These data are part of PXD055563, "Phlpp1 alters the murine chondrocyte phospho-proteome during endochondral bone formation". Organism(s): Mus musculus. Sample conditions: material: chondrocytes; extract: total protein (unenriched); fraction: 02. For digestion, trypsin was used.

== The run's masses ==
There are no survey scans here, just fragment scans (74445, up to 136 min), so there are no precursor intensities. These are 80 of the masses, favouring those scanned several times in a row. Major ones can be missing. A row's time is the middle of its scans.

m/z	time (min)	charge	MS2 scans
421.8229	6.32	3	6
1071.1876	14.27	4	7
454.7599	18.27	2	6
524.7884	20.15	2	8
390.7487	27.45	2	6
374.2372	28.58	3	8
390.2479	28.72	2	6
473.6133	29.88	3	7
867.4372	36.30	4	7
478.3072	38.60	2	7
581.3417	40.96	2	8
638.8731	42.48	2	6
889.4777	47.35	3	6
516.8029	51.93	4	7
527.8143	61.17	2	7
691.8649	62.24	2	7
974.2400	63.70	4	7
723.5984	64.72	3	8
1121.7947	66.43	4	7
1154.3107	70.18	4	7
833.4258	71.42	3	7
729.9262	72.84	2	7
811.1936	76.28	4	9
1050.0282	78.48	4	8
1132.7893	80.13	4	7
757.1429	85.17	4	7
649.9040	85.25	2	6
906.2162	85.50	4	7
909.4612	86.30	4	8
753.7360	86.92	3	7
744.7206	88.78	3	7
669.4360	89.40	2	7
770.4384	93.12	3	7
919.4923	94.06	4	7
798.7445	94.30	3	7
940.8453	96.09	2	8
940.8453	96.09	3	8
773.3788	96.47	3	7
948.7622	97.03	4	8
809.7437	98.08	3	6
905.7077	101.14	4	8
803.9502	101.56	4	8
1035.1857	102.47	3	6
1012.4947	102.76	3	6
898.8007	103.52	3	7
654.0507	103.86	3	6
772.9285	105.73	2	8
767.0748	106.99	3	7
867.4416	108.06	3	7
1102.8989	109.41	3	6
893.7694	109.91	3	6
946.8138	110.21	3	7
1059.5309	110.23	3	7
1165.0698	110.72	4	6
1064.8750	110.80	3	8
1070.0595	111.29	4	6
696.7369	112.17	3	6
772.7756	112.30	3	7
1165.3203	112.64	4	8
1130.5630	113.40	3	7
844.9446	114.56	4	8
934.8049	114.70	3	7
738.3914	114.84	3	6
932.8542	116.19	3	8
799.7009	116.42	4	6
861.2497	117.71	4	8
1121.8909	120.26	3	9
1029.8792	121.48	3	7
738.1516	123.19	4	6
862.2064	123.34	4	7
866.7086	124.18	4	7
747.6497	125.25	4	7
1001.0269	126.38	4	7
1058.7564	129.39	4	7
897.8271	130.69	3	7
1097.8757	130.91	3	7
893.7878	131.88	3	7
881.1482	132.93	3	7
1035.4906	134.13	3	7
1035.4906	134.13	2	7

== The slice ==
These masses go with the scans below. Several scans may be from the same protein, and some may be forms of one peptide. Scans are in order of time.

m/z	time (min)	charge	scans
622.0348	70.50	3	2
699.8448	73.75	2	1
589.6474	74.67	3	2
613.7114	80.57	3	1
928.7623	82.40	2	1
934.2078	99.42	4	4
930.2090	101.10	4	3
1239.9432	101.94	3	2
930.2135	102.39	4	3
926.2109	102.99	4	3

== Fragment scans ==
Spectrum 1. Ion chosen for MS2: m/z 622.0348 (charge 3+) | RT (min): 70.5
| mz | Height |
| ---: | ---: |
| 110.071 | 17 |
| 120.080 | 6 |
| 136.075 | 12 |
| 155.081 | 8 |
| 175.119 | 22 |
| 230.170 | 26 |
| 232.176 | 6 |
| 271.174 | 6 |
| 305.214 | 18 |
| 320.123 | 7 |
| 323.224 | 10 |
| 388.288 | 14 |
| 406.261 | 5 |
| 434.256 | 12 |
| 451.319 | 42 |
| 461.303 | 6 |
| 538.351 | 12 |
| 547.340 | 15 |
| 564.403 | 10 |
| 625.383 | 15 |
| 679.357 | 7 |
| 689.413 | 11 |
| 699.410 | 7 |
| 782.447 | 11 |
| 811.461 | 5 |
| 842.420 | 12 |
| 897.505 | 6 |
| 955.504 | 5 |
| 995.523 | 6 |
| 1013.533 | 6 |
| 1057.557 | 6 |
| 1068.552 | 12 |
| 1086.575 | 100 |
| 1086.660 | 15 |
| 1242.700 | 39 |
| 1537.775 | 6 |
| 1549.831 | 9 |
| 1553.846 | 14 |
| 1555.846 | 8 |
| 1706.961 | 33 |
Call: (tmtpro)-K(tmtpro)NW(ox)WSSK(tmtpro)
Confidence in the match: 0.40
Competing matches: other (confidence 0.60)
Protein: Collagen alpha-1(II) chain (Col2a1, P28481), if the peptide is right
Annotation:
- intact tag, 305.214
- y1, 451.319
- y2, 538.351
- y3, 625.383
- y4, 811.461
- y5-H2O, 995.523
- y5, 1013.533

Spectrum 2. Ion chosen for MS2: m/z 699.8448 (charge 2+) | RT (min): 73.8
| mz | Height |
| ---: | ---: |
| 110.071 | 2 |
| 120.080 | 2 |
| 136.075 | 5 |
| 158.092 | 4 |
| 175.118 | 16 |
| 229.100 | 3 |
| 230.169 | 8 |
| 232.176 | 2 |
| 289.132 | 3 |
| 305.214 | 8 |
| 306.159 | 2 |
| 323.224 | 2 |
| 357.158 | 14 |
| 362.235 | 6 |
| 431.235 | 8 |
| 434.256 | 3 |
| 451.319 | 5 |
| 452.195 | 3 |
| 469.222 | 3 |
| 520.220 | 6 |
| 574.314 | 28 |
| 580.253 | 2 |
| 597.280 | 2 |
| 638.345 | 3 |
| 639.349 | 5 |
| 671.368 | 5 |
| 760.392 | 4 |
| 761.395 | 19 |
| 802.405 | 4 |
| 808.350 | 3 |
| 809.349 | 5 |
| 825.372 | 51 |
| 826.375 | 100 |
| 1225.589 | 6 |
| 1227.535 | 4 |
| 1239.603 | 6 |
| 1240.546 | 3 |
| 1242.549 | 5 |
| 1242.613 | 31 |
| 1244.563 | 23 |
Call: (tmtpro)-GPDPMQYMR
Confidence in the match: 0.99
Protein: Collagen alpha-1(II) chain (Col2a1, P28481)
Annotation:
- immonium Y, 136.075
- y1-NH3, 158.092
- y1, 175.118
- y2-NH3, 289.132
- intact tag, 305.214
- y2, 306.159
- internal PMQ, 357.158
- b1, 362.235
- y3-NH3, 452.195
- y3, 469.222
- internal PMQY, 520.220
- b3, 574.314
- y4-NH3, 580.253
- y4, 597.280
- b4, 671.368
- b5, 802.405
- y6-NH3, 808.350
- y6, 825.372

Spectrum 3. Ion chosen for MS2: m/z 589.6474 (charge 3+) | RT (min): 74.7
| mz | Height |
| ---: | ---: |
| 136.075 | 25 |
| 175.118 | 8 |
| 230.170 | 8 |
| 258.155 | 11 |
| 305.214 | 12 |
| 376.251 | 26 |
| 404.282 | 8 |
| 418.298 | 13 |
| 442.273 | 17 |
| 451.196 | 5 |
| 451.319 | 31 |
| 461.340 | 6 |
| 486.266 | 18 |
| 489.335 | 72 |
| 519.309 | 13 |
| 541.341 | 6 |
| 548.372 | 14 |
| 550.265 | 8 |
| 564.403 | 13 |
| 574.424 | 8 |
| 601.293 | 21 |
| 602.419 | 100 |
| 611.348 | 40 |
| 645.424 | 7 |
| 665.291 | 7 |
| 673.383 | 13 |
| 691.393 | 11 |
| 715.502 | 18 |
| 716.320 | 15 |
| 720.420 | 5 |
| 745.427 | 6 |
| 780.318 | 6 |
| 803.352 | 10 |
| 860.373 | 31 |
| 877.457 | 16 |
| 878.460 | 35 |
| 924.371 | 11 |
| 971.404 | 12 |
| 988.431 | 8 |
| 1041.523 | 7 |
Call: (tmtpro)-ALLIQGSN(deam)DVEM(ox)R
Confidence in the match: 0.99
Protein: Collagen alpha-1(II) chain (Col2a1, P28481)
Annotation:
- y1, 175.118
- y2-CH4SO, 258.155
- intact tag, 305.214
- b1, 376.251
- y3, 451.196
- a2, 461.340
- y4-CH4SO, 486.266
- b2, 489.335
- y4, 550.265
- a3, 574.424
- y5-CH4SO, 601.293
- b3, 602.419
- y5, 665.291
- b4, 715.502
- y6-CH4SO, 716.320
- y6, 780.318
- y7-CH4SO, 803.352
- y8-CH4SO, 860.373
- y8, 924.371
- y9-CH4SO, 988.431

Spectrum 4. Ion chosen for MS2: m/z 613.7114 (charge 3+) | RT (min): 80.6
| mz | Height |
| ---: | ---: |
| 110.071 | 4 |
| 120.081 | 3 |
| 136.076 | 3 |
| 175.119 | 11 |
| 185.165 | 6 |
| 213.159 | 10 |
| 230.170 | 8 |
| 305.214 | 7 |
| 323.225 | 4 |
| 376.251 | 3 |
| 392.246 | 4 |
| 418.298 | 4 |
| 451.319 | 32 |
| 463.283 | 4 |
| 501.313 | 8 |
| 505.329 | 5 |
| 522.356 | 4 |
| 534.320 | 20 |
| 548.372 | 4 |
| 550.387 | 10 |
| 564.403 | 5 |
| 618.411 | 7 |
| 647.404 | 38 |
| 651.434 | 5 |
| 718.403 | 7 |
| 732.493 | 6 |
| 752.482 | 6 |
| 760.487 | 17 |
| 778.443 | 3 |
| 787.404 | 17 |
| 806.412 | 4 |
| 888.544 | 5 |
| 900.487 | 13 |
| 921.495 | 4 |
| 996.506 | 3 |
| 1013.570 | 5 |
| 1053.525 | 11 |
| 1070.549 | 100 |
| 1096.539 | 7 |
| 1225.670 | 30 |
Call: (tmtpro)-SAALIQQATTVK(tmtpro)
Confidence in the match: 0.99
Protein: Large ribosomal subunit protein uL6 (Rpl9, P51410)
Annotation:
- intact tag, 305.214
- b1, 392.246
- y1, 451.319
- b2, 463.283
- b3, 534.320
- y2, 550.387
- b4, 647.404
- y3, 651.434
- a5, 732.493
- y4, 752.482
- b5, 760.487
- b6, 888.544

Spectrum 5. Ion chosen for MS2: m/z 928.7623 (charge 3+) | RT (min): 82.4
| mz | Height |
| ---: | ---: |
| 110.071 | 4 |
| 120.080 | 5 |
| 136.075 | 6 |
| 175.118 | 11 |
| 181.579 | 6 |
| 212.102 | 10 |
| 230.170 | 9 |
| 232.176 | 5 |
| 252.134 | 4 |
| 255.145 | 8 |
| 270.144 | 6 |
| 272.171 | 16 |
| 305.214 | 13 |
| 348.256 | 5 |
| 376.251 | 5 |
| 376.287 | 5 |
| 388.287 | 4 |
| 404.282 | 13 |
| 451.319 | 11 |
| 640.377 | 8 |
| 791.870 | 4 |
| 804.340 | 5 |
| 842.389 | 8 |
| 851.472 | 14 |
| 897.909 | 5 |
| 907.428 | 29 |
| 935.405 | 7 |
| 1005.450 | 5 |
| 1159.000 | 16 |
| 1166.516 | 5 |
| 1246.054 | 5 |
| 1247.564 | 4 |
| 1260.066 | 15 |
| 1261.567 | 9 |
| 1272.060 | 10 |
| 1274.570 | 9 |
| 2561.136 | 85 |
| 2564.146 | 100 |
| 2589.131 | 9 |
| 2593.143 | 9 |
Call: (tmtpro)-VFC(cam)NM(ox)ETGETC(cam)VYPNPATVPR and a sodium ion in place of a proton (+21.982 Da), position not fixed by the fragments
Confidence in the match: 0.40
Competing matches: other (confidence 0.60)
Protein: Collagen alpha-1(II) chain (Col2a1, P28481), if the peptide is right
Annotation:
- immonium F, 120.080
- immonium Y, 136.075
- y1, 175.118
- internal PAT-H2O, 252.134
- y2-NH3, 255.145
- internal PAT, 270.144
- y2, 272.171
- intact tag, 305.214
- a1, 376.287
- b1, 404.282
- y6, 640.377
- y14^2+, 791.870
- y15^2+, 842.389
- y8, 851.472
- y16-H2O^2+, 897.909
- parent-CH4SO^3+, 907.428
- b20-NH3, 2593.143

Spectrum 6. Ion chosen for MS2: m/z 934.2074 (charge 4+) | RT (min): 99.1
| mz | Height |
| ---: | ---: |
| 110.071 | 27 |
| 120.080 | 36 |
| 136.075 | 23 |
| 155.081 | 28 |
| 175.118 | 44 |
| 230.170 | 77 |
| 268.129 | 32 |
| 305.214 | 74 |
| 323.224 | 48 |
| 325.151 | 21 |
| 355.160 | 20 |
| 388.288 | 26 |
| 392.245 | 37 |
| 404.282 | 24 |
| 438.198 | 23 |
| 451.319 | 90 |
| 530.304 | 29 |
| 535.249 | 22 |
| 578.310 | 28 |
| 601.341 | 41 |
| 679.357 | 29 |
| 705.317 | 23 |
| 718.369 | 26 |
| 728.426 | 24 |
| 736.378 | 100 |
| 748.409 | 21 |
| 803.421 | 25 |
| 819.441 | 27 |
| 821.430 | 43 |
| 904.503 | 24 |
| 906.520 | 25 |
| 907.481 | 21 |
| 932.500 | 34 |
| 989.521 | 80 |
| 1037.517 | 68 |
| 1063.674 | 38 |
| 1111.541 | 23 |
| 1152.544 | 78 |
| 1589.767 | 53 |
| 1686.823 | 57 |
Call: (tmtpro)-SGETGPVGP(ox)P(ox)GSPGPP(ox)GPP(ox)GPP(ox)GPGIDMSAFAGLGQR
Confidence in the match: 0.10
Competing matches: (tmtpro)-SGETGPVGP(ox)P(ox)GSP(ox)GPP(ox)GPPGPP(ox)GPGIDMSAFAGLGQR (confidence 0.10); (tmtpro)-SGETGPVGPP(ox)GSP(ox)GP(ox)P(ox)GPPGPP(ox)GPGIDMSAFAGLGQR (confidence 0.10); (tmtpro)-SGETGPVGPP(ox)GSPGP(ox)P(ox)GPP(ox)GPP(ox)GPGIDMSAFAGLGQR (confidence 0.05); other (confidence 0.65)
Too few site-determining ions to place the modification firmly.
Protein: Collagen alpha-1(II) chain (Col2a1, P28481), if the peptide is right
Annotation, taking the likeliest candidate:
- immonium F, 120.080
- internal GP, 155.081
- y1, 175.118
- internal GPP(ox), 268.129
- intact tag, 305.214
- internal GPP(ox)G, 325.151
- internal P(ox)GSP, 355.160
- b1, 392.245
- internal P(ox)GPP(ox)G, 438.198
- y5, 530.304
- internal PP(ox)GPP(ox)G, 535.249
- b3, 578.310
- y6, 601.341
- b4, 679.357
- b5-H2O, 718.369
- b5, 736.378
- y7, 748.409
- y8, 819.441
- a7, 904.503
- b7, 932.500
- b8, 989.521
- y10, 1037.517
- y11, 1152.544
- y16, 1589.767
- y17, 1686.823

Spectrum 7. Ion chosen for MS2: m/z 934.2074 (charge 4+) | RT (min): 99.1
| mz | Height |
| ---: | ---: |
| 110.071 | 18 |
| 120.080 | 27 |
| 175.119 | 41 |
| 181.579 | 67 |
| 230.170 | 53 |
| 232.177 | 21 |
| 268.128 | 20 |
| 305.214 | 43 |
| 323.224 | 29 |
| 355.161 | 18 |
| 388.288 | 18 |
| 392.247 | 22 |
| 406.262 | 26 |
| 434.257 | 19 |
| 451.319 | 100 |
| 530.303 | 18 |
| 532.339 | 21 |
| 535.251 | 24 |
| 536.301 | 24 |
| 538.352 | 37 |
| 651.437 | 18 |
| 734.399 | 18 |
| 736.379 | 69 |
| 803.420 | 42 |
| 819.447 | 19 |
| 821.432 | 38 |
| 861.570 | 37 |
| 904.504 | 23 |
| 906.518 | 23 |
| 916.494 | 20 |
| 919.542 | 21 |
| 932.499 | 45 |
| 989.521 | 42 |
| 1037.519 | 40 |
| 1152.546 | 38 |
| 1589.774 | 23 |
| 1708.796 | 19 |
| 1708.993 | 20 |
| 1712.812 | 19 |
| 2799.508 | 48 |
Call: (tmtpro)-SGETGPVGP(ox)P(ox)GSP(ox)GPP(ox)GPPGPPGP(ox)GIDMSAFAGLGQR
Confidence in the match: 0.10
Competing matches: (tmtpro)-SGETGPVGP(ox)P(ox)GSP(ox)GPPGPP(ox)GPPGP(ox)GIDMSAFAGLGQR (confidence 0.10); (tmtpro)-SGETGPVGPP(ox)GSP(ox)GP(ox)PGPP(ox)GPPGP(ox)GIDMSAFAGLGQR (confidence 0.05); (tmtpro)-SGETGPVGPP(ox)GSP(ox)GP(ox)P(ox)GPPGPPGP(ox)GIDMSAFAGLGQR (confidence 0.05); other (confidence 0.70)
Too few site-determining ions to place the modification firmly.
Protein: Collagen alpha-1(II) chain (Col2a1, P28481), if the peptide is right
Annotation, taking the likeliest candidate:
- immonium F, 120.080
- y1, 175.119
- internal P(ox)GP, 268.128
- intact tag, 305.214
- internal SP(ox)GP, 355.161
- b1, 392.247
- y5, 530.303
- internal P(ox)GPP(ox)GP, 535.251
- b5, 736.379
- y8, 819.447
- a7, 904.504
- b7, 932.499
- b8, 989.521
- y10, 1037.519
- y11, 1152.546
- y16, 1589.774

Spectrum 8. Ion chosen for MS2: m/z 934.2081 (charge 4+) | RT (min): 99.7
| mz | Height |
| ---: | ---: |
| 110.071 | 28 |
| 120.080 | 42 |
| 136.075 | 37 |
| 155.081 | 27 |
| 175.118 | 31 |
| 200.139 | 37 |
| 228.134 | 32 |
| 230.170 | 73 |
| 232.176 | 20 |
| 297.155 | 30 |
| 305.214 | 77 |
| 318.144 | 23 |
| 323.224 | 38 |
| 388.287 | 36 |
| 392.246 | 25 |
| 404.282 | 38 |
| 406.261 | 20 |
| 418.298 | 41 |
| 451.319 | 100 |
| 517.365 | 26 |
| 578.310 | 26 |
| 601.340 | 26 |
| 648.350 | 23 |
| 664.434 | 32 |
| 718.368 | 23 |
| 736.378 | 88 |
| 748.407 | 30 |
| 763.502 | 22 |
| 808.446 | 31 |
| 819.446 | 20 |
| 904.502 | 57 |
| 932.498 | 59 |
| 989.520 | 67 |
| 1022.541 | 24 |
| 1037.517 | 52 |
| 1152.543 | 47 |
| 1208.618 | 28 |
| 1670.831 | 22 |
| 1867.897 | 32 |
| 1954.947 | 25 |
Call: unidentified

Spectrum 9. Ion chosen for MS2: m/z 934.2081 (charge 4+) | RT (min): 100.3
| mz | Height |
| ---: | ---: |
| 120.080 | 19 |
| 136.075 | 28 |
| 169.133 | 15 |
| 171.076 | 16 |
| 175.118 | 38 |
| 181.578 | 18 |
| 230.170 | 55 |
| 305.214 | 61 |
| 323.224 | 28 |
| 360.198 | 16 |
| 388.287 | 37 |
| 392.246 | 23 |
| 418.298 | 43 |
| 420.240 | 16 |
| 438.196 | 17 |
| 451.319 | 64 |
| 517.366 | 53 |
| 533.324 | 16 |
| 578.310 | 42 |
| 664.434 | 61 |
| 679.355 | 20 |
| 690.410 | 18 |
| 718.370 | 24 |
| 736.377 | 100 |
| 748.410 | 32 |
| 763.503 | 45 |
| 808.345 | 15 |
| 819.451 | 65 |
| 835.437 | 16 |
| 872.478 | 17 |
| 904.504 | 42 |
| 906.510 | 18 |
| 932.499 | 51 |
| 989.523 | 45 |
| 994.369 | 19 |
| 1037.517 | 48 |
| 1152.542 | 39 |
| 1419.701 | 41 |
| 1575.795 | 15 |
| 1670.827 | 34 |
Call: unidentified

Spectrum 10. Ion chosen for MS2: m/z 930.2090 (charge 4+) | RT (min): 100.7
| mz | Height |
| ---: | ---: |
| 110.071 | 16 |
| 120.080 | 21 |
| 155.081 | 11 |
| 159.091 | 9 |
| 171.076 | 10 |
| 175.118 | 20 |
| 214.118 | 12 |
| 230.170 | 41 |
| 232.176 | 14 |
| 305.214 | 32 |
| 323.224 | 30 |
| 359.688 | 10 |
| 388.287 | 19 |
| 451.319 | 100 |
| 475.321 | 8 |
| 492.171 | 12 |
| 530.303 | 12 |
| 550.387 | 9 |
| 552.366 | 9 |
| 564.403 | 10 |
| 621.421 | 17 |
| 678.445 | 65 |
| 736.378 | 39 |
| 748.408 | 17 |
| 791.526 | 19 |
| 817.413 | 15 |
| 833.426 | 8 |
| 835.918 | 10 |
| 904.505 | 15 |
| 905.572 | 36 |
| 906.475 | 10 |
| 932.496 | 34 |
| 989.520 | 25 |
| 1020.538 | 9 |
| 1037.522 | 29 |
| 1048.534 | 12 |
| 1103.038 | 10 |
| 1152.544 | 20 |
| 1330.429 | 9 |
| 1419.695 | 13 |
Call: (tmtpro)-SGETGPVGP(ox)P(ox)GSPGPP(ox)GPP(ox)GPPGPGIDMSAFAGLGQR
Confidence in the match: 0.15
Competing matches: (tmtpro)-SGETGPVGPP(ox)GSP(ox)GP(ox)P(ox)GPPGPPGPGIDMSAFAGLGQR (confidence 0.10); other (confidence 0.75)
Too few site-determining ions to place the modification firmly.
Protein: Collagen alpha-1(II) chain (Col2a1, P28481), if the peptide is right
Annotation, taking the likeliest candidate:
- immonium F, 120.080
- y1, 175.118
- intact tag, 305.214
- y5, 530.303
- b5, 736.378
- y7, 748.408
- b6, 833.426
- y17^2+, 835.918
- a7, 904.505
- y9, 906.475
- b7, 932.496
- b8, 989.520
- y10, 1037.522
- y23^2+, 1103.038
- y11, 1152.544
- y14, 1419.695

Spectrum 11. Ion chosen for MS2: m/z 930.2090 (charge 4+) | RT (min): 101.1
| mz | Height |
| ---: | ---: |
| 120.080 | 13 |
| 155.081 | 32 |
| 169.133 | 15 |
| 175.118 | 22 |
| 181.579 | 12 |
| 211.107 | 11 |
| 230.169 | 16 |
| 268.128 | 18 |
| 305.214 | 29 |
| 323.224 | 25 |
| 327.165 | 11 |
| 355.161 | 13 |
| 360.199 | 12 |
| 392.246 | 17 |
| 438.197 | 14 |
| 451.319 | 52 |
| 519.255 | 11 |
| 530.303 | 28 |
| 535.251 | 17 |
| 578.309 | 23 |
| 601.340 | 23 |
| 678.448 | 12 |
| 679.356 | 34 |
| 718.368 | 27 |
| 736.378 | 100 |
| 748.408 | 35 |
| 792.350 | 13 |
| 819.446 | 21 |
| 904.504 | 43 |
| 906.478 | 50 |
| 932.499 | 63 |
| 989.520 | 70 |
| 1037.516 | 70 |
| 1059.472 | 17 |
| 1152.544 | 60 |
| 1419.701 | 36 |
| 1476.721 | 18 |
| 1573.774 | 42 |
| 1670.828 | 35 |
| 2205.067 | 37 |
Call: (tmtpro)-SGETGPVGP(ox)P(ox)GSPGPP(ox)GPP(ox)GPPGPGIDMSAFAGLGQR
Confidence in the match: 0.20
Competing matches: (tmtpro)-SGETGPVGP(ox)P(ox)GSP(ox)GPPGPP(ox)GPPGPGIDMSAFAGLGQR (confidence 0.15); (tmtpro)-SGETGPVGPP(ox)GSP(ox)GPPGP(ox)P(ox)GPPGPGIDMSAFAGLGQR (confidence 0.15); (tmtpro)-SGETGPVGPP(ox)GSPGPP(ox)GP(ox)P(ox)GPPGPGIDMSAFAGLGQR (confidence 0.10); other (confidence 0.40)
Too few site-determining ions to place the modification firmly.
Protein: Collagen alpha-1(II) chain (Col2a1, P28481), if the peptide is right
Annotation, taking the likeliest candidate:
- immonium F, 120.080
- internal GP, 155.081
- y1, 175.118
- internal PP(ox), 211.107
- internal GPP(ox), 268.128
- intact tag, 305.214
- internal P(ox)GSP, 355.161
- y3, 360.199
- b1, 392.246
- internal P(ox)GPP(ox)G, 438.197
- internal PGPP(ox)GP, 519.255
- y5, 530.303
- internal PP(ox)GPP(ox)G, 535.251
- b3, 578.309
- y6, 601.340
- b4, 679.356
- b5-H2O, 718.368
- b5, 736.378
- y7, 748.408
- y8, 819.446
- a7, 904.504
- y9, 906.478
- b7, 932.499
- b8, 989.520
- y10, 1037.516
- y11, 1152.544
- y14, 1419.701
- y15, 1476.721
- y16, 1573.774
- y17, 1670.828
- y23, 2205.067

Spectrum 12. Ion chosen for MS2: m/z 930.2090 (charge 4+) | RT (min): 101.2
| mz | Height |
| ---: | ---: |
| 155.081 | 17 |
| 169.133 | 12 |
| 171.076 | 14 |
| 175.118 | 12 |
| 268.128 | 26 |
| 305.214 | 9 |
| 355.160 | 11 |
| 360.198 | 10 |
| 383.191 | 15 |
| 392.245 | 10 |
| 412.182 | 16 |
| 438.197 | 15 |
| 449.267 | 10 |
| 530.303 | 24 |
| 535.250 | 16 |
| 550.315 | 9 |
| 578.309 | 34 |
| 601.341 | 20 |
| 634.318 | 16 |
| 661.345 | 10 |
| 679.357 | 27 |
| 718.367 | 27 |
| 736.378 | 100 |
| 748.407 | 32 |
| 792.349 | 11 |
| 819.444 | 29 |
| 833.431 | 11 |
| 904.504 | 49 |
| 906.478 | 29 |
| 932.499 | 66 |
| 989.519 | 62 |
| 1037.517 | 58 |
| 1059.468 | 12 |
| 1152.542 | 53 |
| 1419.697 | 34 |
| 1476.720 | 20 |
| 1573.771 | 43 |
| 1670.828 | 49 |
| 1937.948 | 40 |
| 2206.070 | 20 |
Call: (tmtpro)-SGETGPVGP(ox)P(ox)GSP(ox)GPPGP(ox)PGPPGPGIDMSAFAGLGQR
Confidence in the match: 0.10
Competing matches: (tmtpro)-SGETGPVGP(ox)P(ox)GSP(ox)GP(ox)PGPPGPPGPGIDMSAFAGLGQR (confidence 0.10); (tmtpro)-SGETGPVGPP(ox)GSP(ox)GP(ox)PGP(ox)PGPPGPGIDMSAFAGLGQR (confidence 0.10); (tmtpro)-SGETGPVGP(ox)PGSP(ox)GPP(ox)GP(ox)PGPPGPGIDMSAFAGLGQR (confidence 0.10); other (confidence 0.60)
Too few site-determining ions to place the modification firmly.
Protein: Collagen alpha-1(II) chain (Col2a1, P28481), if the peptide is right
Annotation, taking the likeliest candidate:
- internal GP, 155.081
- internal GP(ox), 171.076
- y1, 175.118
- internal P(ox)GP, 268.128
- intact tag, 305.214
- internal SP(ox)GP, 355.160
- y3, 360.198
- internal VGP(ox)P(ox), 383.191
- b1, 392.245
- b2, 449.267
- y5, 530.303
- internal P(ox)GPPGP(ox), 535.250
- a3, 550.315
- b3, 578.309
- y6, 601.341
- b4-H2O, 661.345
- b4, 679.357
- b5-H2O, 718.367
- b5, 736.378
- y7, 748.407
- y8, 819.444
- b6, 833.431
- a7, 904.504
- y9, 906.478
- b7, 932.499
- b8, 989.519
- y10, 1037.517
- y11, 1152.542
- y14, 1419.697
- y15, 1476.720
- y16, 1573.771
- y17, 1670.828
- y20, 1937.948

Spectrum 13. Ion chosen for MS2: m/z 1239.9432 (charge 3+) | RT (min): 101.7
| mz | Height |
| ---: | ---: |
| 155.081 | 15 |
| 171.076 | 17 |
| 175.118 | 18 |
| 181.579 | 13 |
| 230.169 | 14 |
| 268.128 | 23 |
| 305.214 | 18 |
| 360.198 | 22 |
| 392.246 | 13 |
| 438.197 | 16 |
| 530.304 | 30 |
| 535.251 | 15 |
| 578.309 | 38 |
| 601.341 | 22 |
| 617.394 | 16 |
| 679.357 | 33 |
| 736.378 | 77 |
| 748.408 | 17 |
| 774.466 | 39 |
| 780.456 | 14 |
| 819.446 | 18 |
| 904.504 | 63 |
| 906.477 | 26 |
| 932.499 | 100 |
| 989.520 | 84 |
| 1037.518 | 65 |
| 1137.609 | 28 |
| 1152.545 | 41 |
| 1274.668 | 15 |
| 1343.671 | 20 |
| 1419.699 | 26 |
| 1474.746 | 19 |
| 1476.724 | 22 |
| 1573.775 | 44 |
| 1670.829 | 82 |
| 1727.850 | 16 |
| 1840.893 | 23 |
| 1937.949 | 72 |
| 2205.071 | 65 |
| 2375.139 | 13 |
Call: (tmtpro)-SGETGPVGPP(ox)GSP(ox)GPP(ox)GPP(ox)GPPGPGIDMSAFAGLGQR
Confidence in the match: 0.55
Competing matches: other (confidence 0.45)
Protein: Collagen alpha-1(II) chain (Col2a1, P28481), if the peptide is right
Annotation:
- internal GP, 155.081
- internal P(ox)G, 171.076
- y1, 175.118
- internal GPP(ox), 268.128
- intact tag, 305.214
- y3, 360.198
- b1, 392.246
- internal P(ox)GPP(ox)G, 438.197
- y5, 530.304
- internal P(ox)GPP(ox)GP, 535.251
- b3, 578.309
- y6, 601.341
- b4, 679.357
- b5, 736.378
- y7, 748.408
- y8, 819.446
- a7, 904.504
- y9, 906.477
- b7, 932.499
- b8, 989.520
- y10, 1037.518
- y11, 1152.545
- b12, 1343.671
- y14, 1419.699
- y15, 1476.724
- y16, 1573.775
- y17, 1670.829
- y18, 1727.850
- y19, 1840.893
- y20, 1937.949
- y23, 2205.071
- y25, 2375.139

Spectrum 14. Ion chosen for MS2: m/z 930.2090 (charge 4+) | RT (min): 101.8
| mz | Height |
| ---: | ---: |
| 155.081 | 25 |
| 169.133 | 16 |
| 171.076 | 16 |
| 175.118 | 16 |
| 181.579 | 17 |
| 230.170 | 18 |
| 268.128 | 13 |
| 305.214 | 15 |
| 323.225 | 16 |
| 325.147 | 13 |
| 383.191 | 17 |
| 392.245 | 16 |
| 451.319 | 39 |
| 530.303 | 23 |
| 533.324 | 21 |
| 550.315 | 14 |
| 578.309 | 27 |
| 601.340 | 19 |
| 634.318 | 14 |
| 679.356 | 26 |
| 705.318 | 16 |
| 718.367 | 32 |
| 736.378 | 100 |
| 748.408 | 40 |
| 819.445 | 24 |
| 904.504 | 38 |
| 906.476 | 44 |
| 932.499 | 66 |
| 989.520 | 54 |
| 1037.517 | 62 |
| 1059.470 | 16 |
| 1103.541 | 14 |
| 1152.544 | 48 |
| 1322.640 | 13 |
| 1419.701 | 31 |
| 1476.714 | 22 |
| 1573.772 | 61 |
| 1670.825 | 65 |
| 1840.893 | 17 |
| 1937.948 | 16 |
Call: (tmtpro)-SGETGPVGP(ox)P(ox)GSP(ox)GPPGPP(ox)GPPGPGIDMSAFAGLGQR
Confidence in the match: 0.20
Competing matches: (tmtpro)-SGETGPVGPP(ox)GSP(ox)GP(ox)PGPP(ox)GPPGPGIDMSAFAGLGQR (confidence 0.15); (tmtpro)-SGETGPVGP(ox)PGSP(ox)GPP(ox)GPP(ox)GPPGPGIDMSAFAGLGQR (confidence 0.15); (tmtpro)-SGETGPVGPPGSP(ox)GP(ox)P(ox)GPP(ox)GPPGPGIDMSAFAGLGQR (confidence 0.15); other (confidence 0.35)
Too few site-determining ions to place the modification firmly.
Protein: Collagen alpha-1(II) chain (Col2a1, P28481), if the peptide is right
Annotation, taking the likeliest candidate:
- internal GP, 155.081
- internal GP(ox), 171.076
- y1, 175.118
- internal P(ox)GP, 268.128
- intact tag, 305.214
- internal GPP(ox)G, 325.147
- internal VGP(ox)P(ox), 383.191
- b1, 392.245
- y5, 530.303
- a3, 550.315
- b3, 578.309
- y6, 601.340
- b4, 679.356
- b5-H2O, 718.367
- b5, 736.378
- y7, 748.408
- y8, 819.445
- a7, 904.504
- y9, 906.476
- b7, 932.499
- b8, 989.520
- y10, 1037.517
- y11, 1152.544
- y13, 1322.640
- y14, 1419.701
- y15, 1476.714
- y16, 1573.772
- y17, 1670.825
- y19, 1840.893
- y20, 1937.948

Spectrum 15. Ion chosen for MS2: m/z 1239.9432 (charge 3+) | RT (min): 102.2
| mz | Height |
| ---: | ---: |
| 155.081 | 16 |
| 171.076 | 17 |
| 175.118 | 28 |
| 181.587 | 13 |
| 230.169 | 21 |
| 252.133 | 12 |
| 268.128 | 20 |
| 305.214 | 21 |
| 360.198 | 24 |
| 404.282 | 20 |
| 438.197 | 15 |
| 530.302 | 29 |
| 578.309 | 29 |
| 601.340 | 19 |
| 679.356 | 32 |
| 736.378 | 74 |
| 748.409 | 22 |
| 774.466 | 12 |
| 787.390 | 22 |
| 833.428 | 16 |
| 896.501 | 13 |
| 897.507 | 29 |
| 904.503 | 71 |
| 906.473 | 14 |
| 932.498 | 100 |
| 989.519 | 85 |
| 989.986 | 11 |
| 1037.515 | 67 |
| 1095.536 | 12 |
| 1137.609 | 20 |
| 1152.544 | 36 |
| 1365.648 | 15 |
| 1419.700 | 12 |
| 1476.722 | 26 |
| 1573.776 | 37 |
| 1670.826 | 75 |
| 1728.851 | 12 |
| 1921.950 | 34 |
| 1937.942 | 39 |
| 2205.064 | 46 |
Call: (tmtpro)-SGETGPVGPP(ox)GSP(ox)GP(ox)P(ox)GPPGPPGPGIDMSAFAGLGQR
Confidence in the match: 0.35
Competing matches: (tmtpro)-SGETGPVGP(ox)P(ox)GSP(ox)GPP(ox)GPPGPPGPGIDMSAFAGLGQR (confidence 0.20); (tmtpro)-SGETGPVGP(ox)PGSP(ox)GPP(ox)GPP(ox)GPPGPGIDMSAFAGLGQR (confidence 0.05); other (confidence 0.40)
Too few site-determining ions to place the modification firmly.
Protein: Collagen alpha-1(II) chain (Col2a1, P28481), if the peptide is right
Annotation, taking the likeliest candidate:
- internal GP, 155.081
- internal P(ox)G, 171.076
- y1, 175.118
- internal GPP, 252.133
- internal GPP(ox), 268.128
- intact tag, 305.214
- y3, 360.198
- y5, 530.302
- b3, 578.309
- y6, 601.340
- b4, 679.356
- b5, 736.378
- y7, 748.409
- y16^2+, 787.390
- b6, 833.428
- a7, 904.503
- y9, 906.473
- b7, 932.498
- b8, 989.519
- y21^2+, 989.986
- y10, 1037.515
- y11, 1152.544
- y14, 1419.700
- y15, 1476.722
- y16, 1573.776
- y17, 1670.826
- y20, 1921.950
- y23, 2205.064

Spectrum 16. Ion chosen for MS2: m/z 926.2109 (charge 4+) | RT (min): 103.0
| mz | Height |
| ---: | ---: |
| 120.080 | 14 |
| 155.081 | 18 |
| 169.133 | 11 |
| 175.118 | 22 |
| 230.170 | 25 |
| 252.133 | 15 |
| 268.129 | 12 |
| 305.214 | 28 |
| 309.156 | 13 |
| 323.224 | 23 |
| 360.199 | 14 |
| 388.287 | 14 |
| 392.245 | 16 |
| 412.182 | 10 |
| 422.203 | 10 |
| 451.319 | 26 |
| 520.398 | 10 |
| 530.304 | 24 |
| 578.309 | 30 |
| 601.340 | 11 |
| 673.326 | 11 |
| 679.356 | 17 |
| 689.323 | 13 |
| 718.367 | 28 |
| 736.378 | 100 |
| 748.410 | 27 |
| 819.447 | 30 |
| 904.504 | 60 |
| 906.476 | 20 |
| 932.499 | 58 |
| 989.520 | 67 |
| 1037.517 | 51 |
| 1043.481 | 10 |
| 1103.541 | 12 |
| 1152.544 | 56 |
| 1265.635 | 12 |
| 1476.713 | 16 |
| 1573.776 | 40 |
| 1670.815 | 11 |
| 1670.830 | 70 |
Call: (tmtpro)-SGETGPVGPP(ox)GSP(ox)GPP(ox)GPPGPPGPGIDMSAFAGLGQR
Confidence in the match: 0.30
Competing matches: (tmtpro)-SGETGPVGPP(ox)GSP(ox)GPPGPP(ox)GPPGPGIDMSAFAGLGQR (confidence 0.30); other (confidence 0.40)
Too few site-determining ions to place the modification firmly.
Protein: Collagen alpha-1(II) chain (Col2a1, P28481), if the peptide is right
Annotation, taking the likeliest candidate:
- immonium F, 120.080
- internal GP, 155.081
- y1, 175.118
- internal GPP, 252.133
- internal GPP(ox), 268.129
- intact tag, 305.214
- internal GPPG, 309.156
- y3, 360.199
- b1, 392.245
- internal P(ox)GPPG, 422.203
- y5, 530.304
- b3, 578.309
- y6, 601.340
- b4, 679.356
- b5-H2O, 718.367
- b5, 736.378
- y7, 748.410
- y8, 819.447
- a7, 904.504
- y9, 906.476
- b7, 932.499
- b8, 989.520
- y10, 1037.517
- y11, 1152.544
- y12, 1265.635
- y15, 1476.713
- y16, 1573.776
- y17, 1670.830

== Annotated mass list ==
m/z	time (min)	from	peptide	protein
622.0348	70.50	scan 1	(tmtpro)-K(tmtpro)NW(ox)WSSK(tmtpro) (only a guess)	Col2a1, if the peptide is right
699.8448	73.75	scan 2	(tmtpro)-GPDPMQYMR	Col2a1
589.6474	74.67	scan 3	(tmtpro)-ALLIQGSN(deam)DVEM(ox)R	Col2a1
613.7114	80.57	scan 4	(tmtpro)-SAALIQQATTVK(tmtpro)	Rpl9
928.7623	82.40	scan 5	(tmtpro)-VFC(cam)NM(ox)ETGETC(cam)VYPNPATVPR and a sodium ion in place of a proton (+21.982 Da), position not fixed by the fragments (only a guess)	Col2a1, if the peptide is right
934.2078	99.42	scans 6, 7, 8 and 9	(tmtpro)-SGETGPVGP(ox)P(ox)GSPGPP(ox)GPP(ox)GPP(ox)GPGIDMSAFAGLGQR (only a guess)	Col2a1, if the peptide is right
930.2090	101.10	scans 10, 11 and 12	(tmtpro)-SGETGPVGP(ox)P(ox)GSPGPP(ox)GPP(ox)GPPGPGIDMSAFAGLGQR (only a guess)	Col2a1, if the peptide is right
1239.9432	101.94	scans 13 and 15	(tmtpro)-SGETGPVGPP(ox)GSP(ox)GPP(ox)GPP(ox)GPPGPGIDMSAFAGLGQR (uncertain)	Col2a1, if the peptide is right
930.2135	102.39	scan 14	(tmtpro)-SGETGPVGP(ox)P(ox)GSP(ox)GPPGPP(ox)GPPGPGIDMSAFAGLGQR (only a guess)	Col2a1, if the peptide is right
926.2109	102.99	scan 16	(tmtpro)-SGETGPVGPP(ox)GSP(ox)GPP(ox)GPPGPPGPGIDMSAFAGLGQR (only a guess)	Col2a1, if the peptide is right

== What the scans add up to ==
- Scans 2 and 3: 2 peptides of Collagen alpha-1(II) chain (Col2a1, P28481). These scans cover residues 1232-1240 and 1410-1422 of its 1487 residues. Scans 1, 5, 6, 7, 10, 11, 12, 13, 14, 15 and 16 may belong here too.